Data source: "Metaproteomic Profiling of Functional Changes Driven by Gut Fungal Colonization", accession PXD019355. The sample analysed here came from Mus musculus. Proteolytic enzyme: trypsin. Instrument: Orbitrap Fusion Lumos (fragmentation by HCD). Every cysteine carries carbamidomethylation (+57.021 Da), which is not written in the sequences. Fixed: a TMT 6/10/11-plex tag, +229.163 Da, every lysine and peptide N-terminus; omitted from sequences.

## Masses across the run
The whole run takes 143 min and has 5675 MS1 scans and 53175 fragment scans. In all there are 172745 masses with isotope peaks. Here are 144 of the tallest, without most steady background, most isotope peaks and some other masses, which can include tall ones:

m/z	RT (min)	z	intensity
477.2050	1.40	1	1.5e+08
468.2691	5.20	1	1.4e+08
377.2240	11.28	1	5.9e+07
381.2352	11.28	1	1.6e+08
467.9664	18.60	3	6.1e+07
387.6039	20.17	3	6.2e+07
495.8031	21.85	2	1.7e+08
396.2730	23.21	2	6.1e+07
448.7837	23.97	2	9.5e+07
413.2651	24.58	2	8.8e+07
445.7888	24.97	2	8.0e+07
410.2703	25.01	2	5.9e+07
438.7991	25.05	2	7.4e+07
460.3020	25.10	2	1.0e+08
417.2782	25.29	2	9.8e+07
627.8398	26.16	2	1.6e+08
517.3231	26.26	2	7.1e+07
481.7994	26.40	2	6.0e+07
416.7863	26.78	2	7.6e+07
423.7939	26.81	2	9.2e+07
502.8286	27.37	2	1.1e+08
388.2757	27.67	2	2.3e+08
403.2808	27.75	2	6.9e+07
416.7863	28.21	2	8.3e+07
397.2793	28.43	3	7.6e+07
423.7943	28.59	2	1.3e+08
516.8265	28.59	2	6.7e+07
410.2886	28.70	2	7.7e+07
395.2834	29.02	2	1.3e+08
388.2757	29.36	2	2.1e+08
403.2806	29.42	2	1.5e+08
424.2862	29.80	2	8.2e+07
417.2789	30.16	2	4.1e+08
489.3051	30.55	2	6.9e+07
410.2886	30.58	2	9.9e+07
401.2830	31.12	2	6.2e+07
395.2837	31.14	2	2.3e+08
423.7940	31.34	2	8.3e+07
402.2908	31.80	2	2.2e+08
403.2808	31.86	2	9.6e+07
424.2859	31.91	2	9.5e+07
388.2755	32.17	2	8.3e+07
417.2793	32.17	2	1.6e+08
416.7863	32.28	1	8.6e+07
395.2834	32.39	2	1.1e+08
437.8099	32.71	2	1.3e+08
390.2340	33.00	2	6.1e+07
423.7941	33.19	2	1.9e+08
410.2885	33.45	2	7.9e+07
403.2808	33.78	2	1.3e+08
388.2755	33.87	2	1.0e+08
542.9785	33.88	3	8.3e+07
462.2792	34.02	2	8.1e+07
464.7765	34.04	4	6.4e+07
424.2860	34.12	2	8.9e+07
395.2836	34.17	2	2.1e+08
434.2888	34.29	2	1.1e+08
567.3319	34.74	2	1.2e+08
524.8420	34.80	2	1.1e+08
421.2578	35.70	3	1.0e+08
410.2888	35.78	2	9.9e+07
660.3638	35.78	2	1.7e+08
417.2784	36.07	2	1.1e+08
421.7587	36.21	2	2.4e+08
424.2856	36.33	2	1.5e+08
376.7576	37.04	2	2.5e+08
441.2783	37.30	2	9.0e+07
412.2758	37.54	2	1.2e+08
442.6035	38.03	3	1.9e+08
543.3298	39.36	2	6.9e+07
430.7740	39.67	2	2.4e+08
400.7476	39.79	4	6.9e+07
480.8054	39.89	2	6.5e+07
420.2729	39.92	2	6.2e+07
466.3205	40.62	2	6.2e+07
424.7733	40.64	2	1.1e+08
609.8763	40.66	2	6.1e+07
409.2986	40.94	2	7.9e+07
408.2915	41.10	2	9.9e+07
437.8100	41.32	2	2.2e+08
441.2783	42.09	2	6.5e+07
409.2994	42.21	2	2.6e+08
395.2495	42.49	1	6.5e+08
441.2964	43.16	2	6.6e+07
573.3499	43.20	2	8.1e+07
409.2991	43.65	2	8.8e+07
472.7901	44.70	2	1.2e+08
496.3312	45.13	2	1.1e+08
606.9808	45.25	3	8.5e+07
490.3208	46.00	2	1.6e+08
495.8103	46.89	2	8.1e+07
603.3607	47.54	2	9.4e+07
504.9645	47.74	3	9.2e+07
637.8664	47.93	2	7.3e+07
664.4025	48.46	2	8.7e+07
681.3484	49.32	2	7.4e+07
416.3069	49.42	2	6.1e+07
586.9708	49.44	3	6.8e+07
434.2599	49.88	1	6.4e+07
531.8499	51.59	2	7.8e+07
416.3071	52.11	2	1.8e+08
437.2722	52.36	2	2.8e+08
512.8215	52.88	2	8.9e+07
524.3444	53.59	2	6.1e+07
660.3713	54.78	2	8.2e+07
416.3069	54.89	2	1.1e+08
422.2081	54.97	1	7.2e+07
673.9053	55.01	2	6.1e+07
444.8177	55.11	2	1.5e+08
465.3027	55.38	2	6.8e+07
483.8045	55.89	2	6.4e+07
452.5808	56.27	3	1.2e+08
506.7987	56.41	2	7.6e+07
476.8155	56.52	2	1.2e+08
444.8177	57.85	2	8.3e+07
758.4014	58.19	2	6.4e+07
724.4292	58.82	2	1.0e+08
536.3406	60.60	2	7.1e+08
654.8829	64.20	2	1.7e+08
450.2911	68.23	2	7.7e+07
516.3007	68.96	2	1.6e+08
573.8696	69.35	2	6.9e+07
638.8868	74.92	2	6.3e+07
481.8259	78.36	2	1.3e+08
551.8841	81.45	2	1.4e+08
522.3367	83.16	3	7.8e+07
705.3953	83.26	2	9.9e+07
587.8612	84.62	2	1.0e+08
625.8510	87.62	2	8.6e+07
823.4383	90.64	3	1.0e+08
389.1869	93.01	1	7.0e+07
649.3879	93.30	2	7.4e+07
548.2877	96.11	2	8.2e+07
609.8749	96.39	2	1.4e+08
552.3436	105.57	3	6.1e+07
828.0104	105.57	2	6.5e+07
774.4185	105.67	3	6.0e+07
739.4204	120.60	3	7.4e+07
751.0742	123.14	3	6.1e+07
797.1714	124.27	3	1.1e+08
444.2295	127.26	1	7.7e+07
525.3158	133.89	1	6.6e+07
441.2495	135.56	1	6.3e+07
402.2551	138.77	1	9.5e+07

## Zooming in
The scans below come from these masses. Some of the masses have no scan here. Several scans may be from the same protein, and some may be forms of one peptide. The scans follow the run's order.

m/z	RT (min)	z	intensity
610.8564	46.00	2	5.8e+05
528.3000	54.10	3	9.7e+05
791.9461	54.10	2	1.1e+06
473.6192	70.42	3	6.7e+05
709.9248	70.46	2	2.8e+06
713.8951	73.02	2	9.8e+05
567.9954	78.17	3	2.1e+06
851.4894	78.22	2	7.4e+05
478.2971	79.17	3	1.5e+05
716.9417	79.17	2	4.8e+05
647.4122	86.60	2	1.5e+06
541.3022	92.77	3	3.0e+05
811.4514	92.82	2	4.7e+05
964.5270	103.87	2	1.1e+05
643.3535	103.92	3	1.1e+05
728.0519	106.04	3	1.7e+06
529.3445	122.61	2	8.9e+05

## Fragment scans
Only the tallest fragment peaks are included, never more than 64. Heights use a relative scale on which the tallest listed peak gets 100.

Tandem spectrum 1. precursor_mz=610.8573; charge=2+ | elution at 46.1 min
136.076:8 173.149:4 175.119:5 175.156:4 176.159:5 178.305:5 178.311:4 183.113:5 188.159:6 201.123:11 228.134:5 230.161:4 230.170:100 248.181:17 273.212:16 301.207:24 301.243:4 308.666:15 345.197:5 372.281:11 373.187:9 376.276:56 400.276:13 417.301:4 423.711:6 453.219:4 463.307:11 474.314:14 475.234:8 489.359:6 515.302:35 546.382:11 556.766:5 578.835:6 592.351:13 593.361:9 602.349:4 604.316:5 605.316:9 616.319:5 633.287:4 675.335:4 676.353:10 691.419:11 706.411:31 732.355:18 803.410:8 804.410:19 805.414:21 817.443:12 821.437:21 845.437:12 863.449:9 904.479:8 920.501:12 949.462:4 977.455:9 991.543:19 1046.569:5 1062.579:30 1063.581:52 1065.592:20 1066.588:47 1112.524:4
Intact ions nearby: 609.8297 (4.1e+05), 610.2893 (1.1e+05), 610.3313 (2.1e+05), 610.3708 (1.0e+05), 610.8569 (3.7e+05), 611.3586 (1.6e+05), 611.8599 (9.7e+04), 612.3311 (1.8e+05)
Candidates, best first: {"AVDCGIK": "almost certain, 99%"}
From: Carbamoyl-phosphate synthase [ammonia], mitochondrial (Cps1, Q8C196)
Peak identities: 376.276: y1 | 489.359: y2 | 546.382: y3 | 706.411: y4 | 821.437: y5 | 920.501: y6 | 301.207: b1 | 400.276: b2 | 515.302: b3 | 675.335: b4 | 732.355: b5 | 845.437: b6 | 345.197: y4-NH3²⁺ | 804.410: y5-NH3 | 273.212: a1 | 372.281: a2 | 817.443: a6 | 602.349: precursor-NH3²⁺ | 230.170: whole tag

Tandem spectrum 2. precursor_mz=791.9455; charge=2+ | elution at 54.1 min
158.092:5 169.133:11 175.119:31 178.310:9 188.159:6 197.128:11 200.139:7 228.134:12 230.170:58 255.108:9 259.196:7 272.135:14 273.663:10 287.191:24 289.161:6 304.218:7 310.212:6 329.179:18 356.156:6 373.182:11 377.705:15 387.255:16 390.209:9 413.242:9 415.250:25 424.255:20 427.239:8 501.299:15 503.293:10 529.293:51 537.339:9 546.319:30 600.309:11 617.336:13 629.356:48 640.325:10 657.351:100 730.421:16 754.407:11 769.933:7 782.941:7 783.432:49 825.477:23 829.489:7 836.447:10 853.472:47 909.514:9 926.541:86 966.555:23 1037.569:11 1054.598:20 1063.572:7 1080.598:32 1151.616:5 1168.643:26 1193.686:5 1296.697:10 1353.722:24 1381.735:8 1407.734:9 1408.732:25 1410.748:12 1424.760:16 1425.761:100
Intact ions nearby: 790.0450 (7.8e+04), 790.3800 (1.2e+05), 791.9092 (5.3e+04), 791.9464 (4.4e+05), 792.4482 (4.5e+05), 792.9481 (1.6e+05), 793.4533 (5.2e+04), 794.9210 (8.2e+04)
Candidates, best first: {"GQNQPVLNITNR": "almost certain, 99%"}
From: Carbamoyl-phosphate synthase [ammonia], mitochondrial (Cps1, Q8C196)
Peak identities: 175.119: y1 | 289.161: y2 | 390.209: y3 | 503.293: y4 | 617.336: y5 | 730.421: y6 | 829.489: y7 | 926.541: y8 | 1054.598: y9 | 1168.643: y10 | 1296.697: y11 | 287.191: b1 | 415.250: b2 | 529.293: b3 | 657.351: b4 | 754.407: b5 | 853.472: b6 | 966.555: b7 | 1080.598: b8 | 1193.686: b9 | 158.092: y1-NH3 | 272.135: y2-NH3 | 373.182: y3-NH3 | 600.309: y5-NH3 | 909.514: y8-NH3 | 1037.569: y9-NH3 | 1151.616: y10-NH3 | 640.325: b4-NH3 | 836.447: b6-NH3 | 1063.572: b8-NH3 | 259.196: a1 | 387.255: a2 | 501.299: a3 | 629.356: a4 | 825.477: a6 | 782.941: precursor-H2O²⁺ | 783.432: precursor-NH3²⁺ | 169.133: internal-PV-CO | 197.128: internal-PV | 200.139: internal-LN-CO | 228.134: internal-LN | 310.212: internal-PVL | 329.179: internal-NIT | 424.255: internal-PVLN | 537.339: internal-PVLNI | 230.170: whole tag

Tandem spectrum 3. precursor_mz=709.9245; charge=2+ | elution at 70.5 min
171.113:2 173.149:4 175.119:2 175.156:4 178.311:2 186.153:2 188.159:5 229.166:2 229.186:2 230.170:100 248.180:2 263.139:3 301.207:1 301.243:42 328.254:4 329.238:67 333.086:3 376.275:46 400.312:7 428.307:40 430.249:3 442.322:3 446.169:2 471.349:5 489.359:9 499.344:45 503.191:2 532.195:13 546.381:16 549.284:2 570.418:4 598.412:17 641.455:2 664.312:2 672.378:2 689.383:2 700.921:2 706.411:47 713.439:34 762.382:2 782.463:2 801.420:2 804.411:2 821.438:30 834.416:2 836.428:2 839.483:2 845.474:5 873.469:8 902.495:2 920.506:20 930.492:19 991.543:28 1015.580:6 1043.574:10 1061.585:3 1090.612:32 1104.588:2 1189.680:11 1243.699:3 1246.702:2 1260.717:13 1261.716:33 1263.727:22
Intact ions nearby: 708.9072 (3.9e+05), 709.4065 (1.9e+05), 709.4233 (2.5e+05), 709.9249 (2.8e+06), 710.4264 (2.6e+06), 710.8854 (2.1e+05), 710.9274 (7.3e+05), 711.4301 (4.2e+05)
Relative to scan 1, this peptide measures about 198.13 Da heavier. The peaks in common include scan 1's y1, y2, y3, y4, y5 and y6. Shifted by that mass: that scan's b1 to 499.344 (b3 here), b2 to 598.412 (b4 here), b3 to 713.439 (b5 here), b4 to 873.469 (b6 here), b5 to 930.492 (b7 here).
Candidates, best first: {"VVAVDCGIK": "almost certain, 99%"}
From: Carbamoyl-phosphate synthase [ammonia], mitochondrial (Cps1, Q8C196)
Peak identities: 376.275: y1 | 489.359: y2 | 546.381: y3 | 706.411: y4 | 821.438: y5 | 920.506: y6 | 991.543: y7 | 1090.612: y8 | 329.238: b1 | 428.307: b2 | 499.344: b3 | 598.412: b4 | 713.439: b5 | 873.469: b6 | 930.492: b7 | 1043.574: b8 | 689.383: y4-NH3 | 804.411: y5-NH3 | 902.495: y6-H2O | 301.243: a1 | 400.312: a2 | 471.349: a3 | 570.418: a4 | 845.474: a6 | 1015.580: a8 | 700.921: precursor-H2O²⁺ | 171.113: internal-VA | 333.086: internal-DCG | 446.169: internal-AVDC | 230.170: whole tag

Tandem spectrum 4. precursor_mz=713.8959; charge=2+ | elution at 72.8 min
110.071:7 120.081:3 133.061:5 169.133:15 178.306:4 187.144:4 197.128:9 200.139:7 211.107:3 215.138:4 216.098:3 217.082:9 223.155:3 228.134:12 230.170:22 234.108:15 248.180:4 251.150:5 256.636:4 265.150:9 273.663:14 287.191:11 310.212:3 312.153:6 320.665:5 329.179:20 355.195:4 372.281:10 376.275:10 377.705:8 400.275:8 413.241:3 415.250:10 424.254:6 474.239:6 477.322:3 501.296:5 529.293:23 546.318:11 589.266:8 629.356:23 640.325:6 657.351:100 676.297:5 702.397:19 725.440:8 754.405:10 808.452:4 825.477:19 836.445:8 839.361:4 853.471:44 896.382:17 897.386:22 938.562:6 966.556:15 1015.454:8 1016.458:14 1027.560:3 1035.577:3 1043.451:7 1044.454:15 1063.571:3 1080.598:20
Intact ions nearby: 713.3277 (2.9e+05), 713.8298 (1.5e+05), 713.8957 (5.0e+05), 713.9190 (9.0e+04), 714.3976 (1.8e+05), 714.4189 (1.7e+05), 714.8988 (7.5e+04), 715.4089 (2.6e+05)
Against scan 2, this peptide measures about 156.10 Da lighter. Shared peaks include that scan's b1, b2, b3, b4, b5, b6, b7 and b8. Shifted by that mass: scan 2's y2 to 133.061 (y1 here), y3 to 234.108 (y2 here).
Candidates, best first: {"GQNQPVLNITN": "almost certain, 99%"}
From: Carbamoyl-phosphate synthase [ammonia], mitochondrial (Cps1, Q8C196)
Peak identities: 133.061: y1 | 234.108: y2 | 287.191: b1 | 415.250: b2 | 529.293: b3 | 657.351: b4 | 754.405: b5 | 853.471: b6 | 966.556: b7 | 1080.598: b8 | 216.098: y2-H2O | 217.082: y2-NH3 | 329.179: y3-H2O | 640.325: b4-NH3 | 836.445: b6-NH3 | 1063.571: b8-NH3 | 501.296: a3 | 629.356: a4 | 825.477: a6 | 938.562: a7 | 169.133: internal-PV-CO | 187.144: internal-IT-CO | 197.128: internal-PV | 200.139: internal-LN-CO | 215.138: internal-IT | 228.134: internal-LN | 310.212: internal-PVL | 424.254: internal-PVLN | 230.170: whole tag

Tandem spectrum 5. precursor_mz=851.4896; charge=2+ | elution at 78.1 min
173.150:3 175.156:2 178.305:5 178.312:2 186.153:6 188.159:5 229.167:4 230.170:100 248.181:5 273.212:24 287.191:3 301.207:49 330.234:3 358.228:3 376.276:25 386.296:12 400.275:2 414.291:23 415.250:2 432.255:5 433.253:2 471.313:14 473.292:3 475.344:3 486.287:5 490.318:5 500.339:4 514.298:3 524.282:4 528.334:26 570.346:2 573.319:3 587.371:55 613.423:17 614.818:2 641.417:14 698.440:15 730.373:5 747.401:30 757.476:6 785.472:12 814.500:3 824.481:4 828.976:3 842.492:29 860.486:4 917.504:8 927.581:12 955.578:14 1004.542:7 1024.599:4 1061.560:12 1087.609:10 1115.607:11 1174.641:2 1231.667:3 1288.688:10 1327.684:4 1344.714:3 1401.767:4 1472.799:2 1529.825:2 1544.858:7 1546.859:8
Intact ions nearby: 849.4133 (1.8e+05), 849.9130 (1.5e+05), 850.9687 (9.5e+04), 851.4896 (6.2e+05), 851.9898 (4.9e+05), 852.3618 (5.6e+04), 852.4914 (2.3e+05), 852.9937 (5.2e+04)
Candidates, best first: {"ALGGLGSGICPNK": "almost certain, 99%"}
From: Carbamoyl-phosphate synthase [ammonia], mitochondrial (Cps1, Q8C196)
Peak identities: 376.276: y1 | 490.318: y2 | 587.371: y3 | 747.401: y4 | 860.486: y5 | 917.504: y6 | 1004.542: y7 | 1061.560: y8 | 1174.641: y9 | 1231.667: y10 | 1288.688: y11 | 1401.767: y12 | 301.207: b1 | 414.291: b2 | 471.313: b3 | 528.334: b4 | 641.417: b5 | 698.440: b6 | 785.472: b7 | 842.492: b8 | 955.578: b9 | 1115.607: b10 | 473.292: y2-NH3 | 570.346: y3-NH3 | 730.373: y4-NH3 | 824.481: b8-H2O | 273.212: a1 | 386.296: a2 | 500.339: a4 | 613.423: a5 | 757.476: a7 | 814.500: a8 | 927.581: a9 | 1087.609: a10 | 230.170: whole tag

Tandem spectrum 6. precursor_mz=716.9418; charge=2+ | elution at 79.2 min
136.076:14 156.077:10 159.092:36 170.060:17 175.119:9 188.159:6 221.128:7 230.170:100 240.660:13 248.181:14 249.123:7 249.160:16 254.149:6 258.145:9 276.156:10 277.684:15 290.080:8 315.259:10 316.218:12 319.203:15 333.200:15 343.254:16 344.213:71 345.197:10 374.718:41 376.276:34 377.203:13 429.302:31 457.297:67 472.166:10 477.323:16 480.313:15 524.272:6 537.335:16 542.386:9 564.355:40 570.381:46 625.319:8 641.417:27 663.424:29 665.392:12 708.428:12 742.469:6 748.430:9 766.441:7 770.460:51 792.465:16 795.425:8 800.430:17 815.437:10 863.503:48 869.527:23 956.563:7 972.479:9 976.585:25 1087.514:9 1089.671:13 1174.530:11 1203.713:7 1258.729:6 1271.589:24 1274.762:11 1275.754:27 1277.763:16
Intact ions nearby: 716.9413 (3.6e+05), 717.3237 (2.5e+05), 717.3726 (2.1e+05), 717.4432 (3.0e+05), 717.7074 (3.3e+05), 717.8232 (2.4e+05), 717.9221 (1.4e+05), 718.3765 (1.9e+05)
Candidates, best first: {"NLIAEVSTK": "almost certain, 99%"}
From: Carbamoyl-phosphate synthase [ammonia], mitochondrial (Cps1, Q8C196)
Peak identities: 376.276: y1 | 477.323: y2 | 564.355: y3 | 663.424: y4 | 792.465: y5 | 863.503: y6 | 976.585: y7 | 1089.671: y8 | 344.213: b1 | 457.297: b2 | 570.381: b3 | 641.417: b4 | 770.460: b5 | 869.527: b6 | 956.563: b7 | 316.218: a1 | 429.302: a2 | 542.386: a3 | 742.469: a5 | 708.428: precursor-NH3²⁺ | 230.170: whole tag

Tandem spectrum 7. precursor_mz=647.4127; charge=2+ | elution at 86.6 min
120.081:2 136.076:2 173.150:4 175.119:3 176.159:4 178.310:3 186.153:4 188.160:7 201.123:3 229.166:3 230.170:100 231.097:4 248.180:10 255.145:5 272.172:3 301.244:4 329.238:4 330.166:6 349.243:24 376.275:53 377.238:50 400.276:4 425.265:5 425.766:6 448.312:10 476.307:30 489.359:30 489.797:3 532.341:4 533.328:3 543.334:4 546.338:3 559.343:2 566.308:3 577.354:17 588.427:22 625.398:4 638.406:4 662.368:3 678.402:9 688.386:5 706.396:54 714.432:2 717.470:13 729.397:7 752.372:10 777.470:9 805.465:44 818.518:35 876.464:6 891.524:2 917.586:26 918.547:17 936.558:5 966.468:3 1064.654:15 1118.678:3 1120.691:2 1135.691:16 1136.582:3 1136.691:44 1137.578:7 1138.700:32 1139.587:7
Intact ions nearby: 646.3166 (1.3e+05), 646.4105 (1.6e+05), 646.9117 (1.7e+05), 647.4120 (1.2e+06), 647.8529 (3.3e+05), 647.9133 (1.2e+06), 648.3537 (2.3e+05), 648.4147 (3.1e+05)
Candidates, best first: {"FVTEVIK": "almost certain, 99%"}
From: Carbamoyl-phosphate synthase [ammonia], mitochondrial (Cps1, Q8C196)
Peak identities: 376.275: y1 | 489.359: y2 | 588.427: y3 | 717.470: y4 | 818.518: y5 | 917.586: y6 | 377.238: b1 | 476.307: b2 | 577.354: b3 | 706.396: b4 | 805.465: b5 | 918.547: b6 | 559.343: b3-H2O | 688.386: b4-H2O | 349.243: a1 | 448.312: a2 | 678.402: a4 | 777.470: a5 | 638.406: precursor-H2O²⁺ | 201.123: internal-VT | 231.097: internal-TE | 330.166: internal-VTE | 120.081: immonium F | 230.170: whole tag

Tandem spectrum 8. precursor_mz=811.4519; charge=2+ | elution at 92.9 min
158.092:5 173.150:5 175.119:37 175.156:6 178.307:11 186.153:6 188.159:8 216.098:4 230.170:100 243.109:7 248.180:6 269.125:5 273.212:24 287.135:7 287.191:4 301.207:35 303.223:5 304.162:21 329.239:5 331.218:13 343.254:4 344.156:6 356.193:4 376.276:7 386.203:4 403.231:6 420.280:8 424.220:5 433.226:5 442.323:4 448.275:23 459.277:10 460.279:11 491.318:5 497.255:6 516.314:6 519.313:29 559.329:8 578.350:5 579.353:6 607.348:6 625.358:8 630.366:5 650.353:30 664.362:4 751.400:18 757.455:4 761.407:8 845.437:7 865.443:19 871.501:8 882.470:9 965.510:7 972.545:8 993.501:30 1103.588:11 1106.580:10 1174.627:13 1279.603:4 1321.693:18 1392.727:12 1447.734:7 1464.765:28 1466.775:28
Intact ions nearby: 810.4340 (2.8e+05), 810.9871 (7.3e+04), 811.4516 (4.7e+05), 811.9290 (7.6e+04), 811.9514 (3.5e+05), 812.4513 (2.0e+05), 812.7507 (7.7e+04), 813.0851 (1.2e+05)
Candidates, best first: {"AFAMTNQILVER": "almost certain, 99%"}
From: Carbamoyl-phosphate synthase [ammonia], mitochondrial (Cps1, Q8C196)
Peak identities: 175.119: y1 | 304.162: y2 | 403.231: y3 | 516.314: y4 | 757.455: y6 | 871.501: y7 | 972.545: y8 | 1103.588: y9 | 1174.627: y10 | 1321.693: y11 | 301.207: b1 | 448.275: b2 | 519.313: b3 | 650.353: b4 | 751.400: b5 | 865.443: b6 | 993.501: b7 | 1106.580: b8 | 158.092: y1-NH3 | 287.135: y2-NH3 | 386.203: y3-NH3 | 273.212: a1 | 420.280: a2 | 491.318: a3 | 965.510: a7 | 216.098: internal-TN | 243.109: internal-NQ | 344.156: internal-TNQ | 356.193: internal-NQI | 230.170: whole tag

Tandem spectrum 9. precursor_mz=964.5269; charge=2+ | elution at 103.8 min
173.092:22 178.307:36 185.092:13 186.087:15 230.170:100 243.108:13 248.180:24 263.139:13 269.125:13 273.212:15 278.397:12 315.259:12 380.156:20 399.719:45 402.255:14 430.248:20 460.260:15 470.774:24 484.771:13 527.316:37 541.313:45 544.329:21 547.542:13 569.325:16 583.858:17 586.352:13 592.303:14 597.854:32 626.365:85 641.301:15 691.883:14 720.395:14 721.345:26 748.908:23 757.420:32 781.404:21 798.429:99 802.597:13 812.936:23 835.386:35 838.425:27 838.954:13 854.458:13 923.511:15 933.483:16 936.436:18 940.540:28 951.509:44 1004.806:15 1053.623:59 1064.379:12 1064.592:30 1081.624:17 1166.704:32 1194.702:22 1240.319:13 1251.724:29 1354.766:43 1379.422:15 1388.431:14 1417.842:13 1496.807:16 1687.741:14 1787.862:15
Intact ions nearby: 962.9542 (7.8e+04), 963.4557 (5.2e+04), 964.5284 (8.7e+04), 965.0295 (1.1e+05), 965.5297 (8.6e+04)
Candidates, best first: {"AERPDGLILGMGGQTAL": "almost certain, 99%"}
From: Carbamoyl-phosphate synthase [ammonia], mitochondrial (Cps1, Q8C196)
Peak identities: 430.248: b2 | 586.352: b3 | 798.429: b5 | 1081.624: b8 | 541.313: b8²⁺ | 1194.702: b9 | 597.854: b9²⁺ | 1251.724: b10 | 626.365: b10²⁺ | 691.883: b11²⁺ | 720.395: b12²⁺ | 1496.807: b13 | 748.908: b13²⁺ | 812.936: b14²⁺ | 569.325: b3-NH3 | 781.404: b5-NH3 | 838.425: b6-NH3 | 951.509: b7-NH3 | 1064.592: b8-NH3 | 854.458: b15-H2O²⁺ | 273.212: a1 | 402.255: a2 | 1053.623: a8 | 1166.704: a9 | 173.092: internal-TA | 186.087: internal-GQ | 243.108: internal-GGQ | 230.170: whole tag

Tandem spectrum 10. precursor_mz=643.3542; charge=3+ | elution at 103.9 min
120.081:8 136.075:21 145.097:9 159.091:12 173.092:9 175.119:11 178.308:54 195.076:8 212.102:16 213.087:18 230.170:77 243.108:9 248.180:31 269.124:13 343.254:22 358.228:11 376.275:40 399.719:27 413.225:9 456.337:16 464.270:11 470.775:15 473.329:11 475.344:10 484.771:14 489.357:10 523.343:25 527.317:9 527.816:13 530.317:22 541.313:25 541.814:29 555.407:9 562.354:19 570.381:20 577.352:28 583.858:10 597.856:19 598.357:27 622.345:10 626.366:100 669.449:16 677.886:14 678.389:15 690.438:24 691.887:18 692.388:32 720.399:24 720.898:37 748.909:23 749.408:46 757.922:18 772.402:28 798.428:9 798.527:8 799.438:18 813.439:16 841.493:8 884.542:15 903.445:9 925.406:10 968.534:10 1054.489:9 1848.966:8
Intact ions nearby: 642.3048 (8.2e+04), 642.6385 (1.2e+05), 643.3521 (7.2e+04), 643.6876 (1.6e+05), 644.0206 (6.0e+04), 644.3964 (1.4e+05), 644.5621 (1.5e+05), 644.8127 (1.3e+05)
Same neutral mass as scan 9, in a different charge state and at about the same time. Recurring here: that scan's b5, b8²⁺, b9²⁺, b10²⁺, b11²⁺, b12²⁺ and b13²⁺.
Candidates, best first: {"AERPDGLILGMGGQTAL": "almost certain, 99%"}
From: Carbamoyl-phosphate synthase [ammonia], mitochondrial (Cps1, Q8C196)
Peak identities: 798.428: b5 | 399.719: b5²⁺ | 968.534: b7 | 484.771: b7²⁺ | 541.313: b8²⁺ | 597.856: b9²⁺ | 626.366: b10²⁺ | 691.887: b11²⁺ | 720.399: b12²⁺ | 748.909: b13²⁺ | 243.108: internal-GGQ | 230.170: whole tag | 541.814: b8²⁺ isotope | 598.357: b9²⁺ isotope | 720.898: b12²⁺ isotope

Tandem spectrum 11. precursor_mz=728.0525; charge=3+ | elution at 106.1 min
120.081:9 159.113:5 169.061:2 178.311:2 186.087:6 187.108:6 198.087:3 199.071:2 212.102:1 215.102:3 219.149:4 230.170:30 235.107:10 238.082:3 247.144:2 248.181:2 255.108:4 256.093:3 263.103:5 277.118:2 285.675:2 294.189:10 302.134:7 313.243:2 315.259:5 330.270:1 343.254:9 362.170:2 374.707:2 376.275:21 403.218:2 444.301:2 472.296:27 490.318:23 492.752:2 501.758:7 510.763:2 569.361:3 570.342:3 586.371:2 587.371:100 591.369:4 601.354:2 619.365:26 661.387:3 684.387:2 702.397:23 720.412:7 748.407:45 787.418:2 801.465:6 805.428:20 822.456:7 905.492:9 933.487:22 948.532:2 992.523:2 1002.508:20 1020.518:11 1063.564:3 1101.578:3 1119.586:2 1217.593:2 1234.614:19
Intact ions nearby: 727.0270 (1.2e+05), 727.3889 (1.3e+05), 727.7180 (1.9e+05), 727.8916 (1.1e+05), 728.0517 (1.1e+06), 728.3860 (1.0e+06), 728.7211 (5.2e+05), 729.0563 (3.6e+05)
Candidates, best first: {"IEFEGQSVDFVDPNK": "almost certain, 99%"}
From: Carbamoyl-phosphate synthase [ammonia], mitochondrial (Cps1, Q8C196)
Peak identities: 376.275: y1 | 490.318: y2 | 587.371: y3 | 294.189: y3²⁺ | 702.397: y4 | 801.465: y5 | 948.532: y6 | 1063.564: y7 | 343.254: b1 | 472.296: b2 | 619.365: b3 | 748.407: b4 | 805.428: b5 | 933.487: b6 | 1020.518: b7 | 1119.586: b8 | 1234.614: b9 | 569.361: y3-H2O | 570.342: y3-NH3 | 285.675: y3-NH3²⁺ | 684.387: y4-H2O | 601.354: b3-H2O | 787.418: b5-H2O | 1002.508: b7-H2O | 1101.578: b8-H2O | 1217.593: b9-NH3 | 315.259: a1 | 444.301: a2 | 591.369: a3 | 720.412: a4 | 905.492: a6 | 992.523: a7 | 159.113: internal-SV-CO | 186.087: internal-GQ | 187.108: internal-SV | 212.102: internal-PN | 215.102: internal-VD | 219.149: internal-FV-CO | 235.107: internal-DF-CO | 247.144: internal-FV | 263.103: internal-DF | 277.118: internal-EF | 302.134: internal-SVD | 362.170: internal-VDF | 120.081: immonium F | 230.170: whole tag

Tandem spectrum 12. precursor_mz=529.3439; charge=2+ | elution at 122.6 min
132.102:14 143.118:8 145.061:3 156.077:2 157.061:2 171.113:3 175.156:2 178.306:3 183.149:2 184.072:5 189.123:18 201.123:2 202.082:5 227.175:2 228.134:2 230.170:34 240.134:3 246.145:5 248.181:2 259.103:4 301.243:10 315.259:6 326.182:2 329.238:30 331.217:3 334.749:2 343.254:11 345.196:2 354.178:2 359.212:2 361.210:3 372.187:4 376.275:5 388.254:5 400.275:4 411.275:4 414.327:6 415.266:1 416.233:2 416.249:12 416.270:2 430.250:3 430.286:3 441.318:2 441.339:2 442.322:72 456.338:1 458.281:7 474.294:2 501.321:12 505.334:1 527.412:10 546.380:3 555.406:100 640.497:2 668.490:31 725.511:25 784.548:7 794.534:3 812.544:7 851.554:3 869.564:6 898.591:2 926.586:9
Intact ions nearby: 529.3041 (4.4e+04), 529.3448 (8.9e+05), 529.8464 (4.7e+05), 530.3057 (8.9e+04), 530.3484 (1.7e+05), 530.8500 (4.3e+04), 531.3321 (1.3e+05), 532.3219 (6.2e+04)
Candidates, best first: {"VLILGSGGL": "almost certain, 99%"}
From: Carbamoyl-phosphate synthase [ammonia], mitochondrial (Cps1, Q8C196) (or a close relative)
Peak identities: 132.102: y1 | 189.123: y2 | 246.145: y3 | 329.238: b1 | 442.322: b2 | 555.406: b3 | 668.490: b4 | 725.511: b5 | 812.544: b6 | 869.564: b7 | 926.586: b8 | 171.113: y2-H2O | 228.134: y3-H2O | 372.187: y5-H2O | 794.534: b6-H2O | 851.554: b7-H2O | 301.243: a1 | 414.327: a2 | 527.412: a3 | 640.497: a4 | 784.548: a6 | 898.591: a8 | 145.061: internal-GS | 184.072: internal-GSG-H2O | 202.082: internal-GSG | 227.175: internal-LI | 259.103: internal-GSGG | 230.170: whole tag

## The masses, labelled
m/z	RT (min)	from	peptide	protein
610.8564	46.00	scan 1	AVDCGIK	Cps1
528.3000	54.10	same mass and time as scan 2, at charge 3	GQNQPVLNITNR	Cps1
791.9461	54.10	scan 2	GQNQPVLNITNR	Cps1
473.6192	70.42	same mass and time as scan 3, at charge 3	VVAVDCGIK	Cps1
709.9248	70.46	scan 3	VVAVDCGIK	Cps1
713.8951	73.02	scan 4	GQNQPVLNITN	Cps1
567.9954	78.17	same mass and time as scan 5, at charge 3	ALGGLGSGICPNK	Cps1
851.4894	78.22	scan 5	ALGGLGSGICPNK	Cps1
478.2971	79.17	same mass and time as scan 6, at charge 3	NLIAEVSTK	Cps1
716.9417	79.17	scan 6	NLIAEVSTK	Cps1
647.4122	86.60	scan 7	FVTEVIK	Cps1
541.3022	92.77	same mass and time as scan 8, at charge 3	AFAMTNQILVER	Cps1
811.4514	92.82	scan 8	AFAMTNQILVER	Cps1
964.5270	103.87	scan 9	AERPDGLILGMGGQTAL	Cps1
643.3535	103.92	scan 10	AERPDGLILGMGGQTAL	Cps1
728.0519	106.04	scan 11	IEFEGQSVDFVDPNK	Cps1
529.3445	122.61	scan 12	VLILGSGGL	Cps1 (or a close relative)

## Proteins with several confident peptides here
- Scans 1, 2, 3, 4, 5, 6, 7, 8, 9, 10, 11 and 12: 11 peptides of Carbamoyl-phosphate synthase [ammonia], mitochondrial (Cps1, Q8C196). These scans cover residues 183-197, 199-207, 220-228, 317-328, 425-433, 491-514, 591-603 and 613-624 of its 1500 residues. 1 of the peptides could also come from a close relative.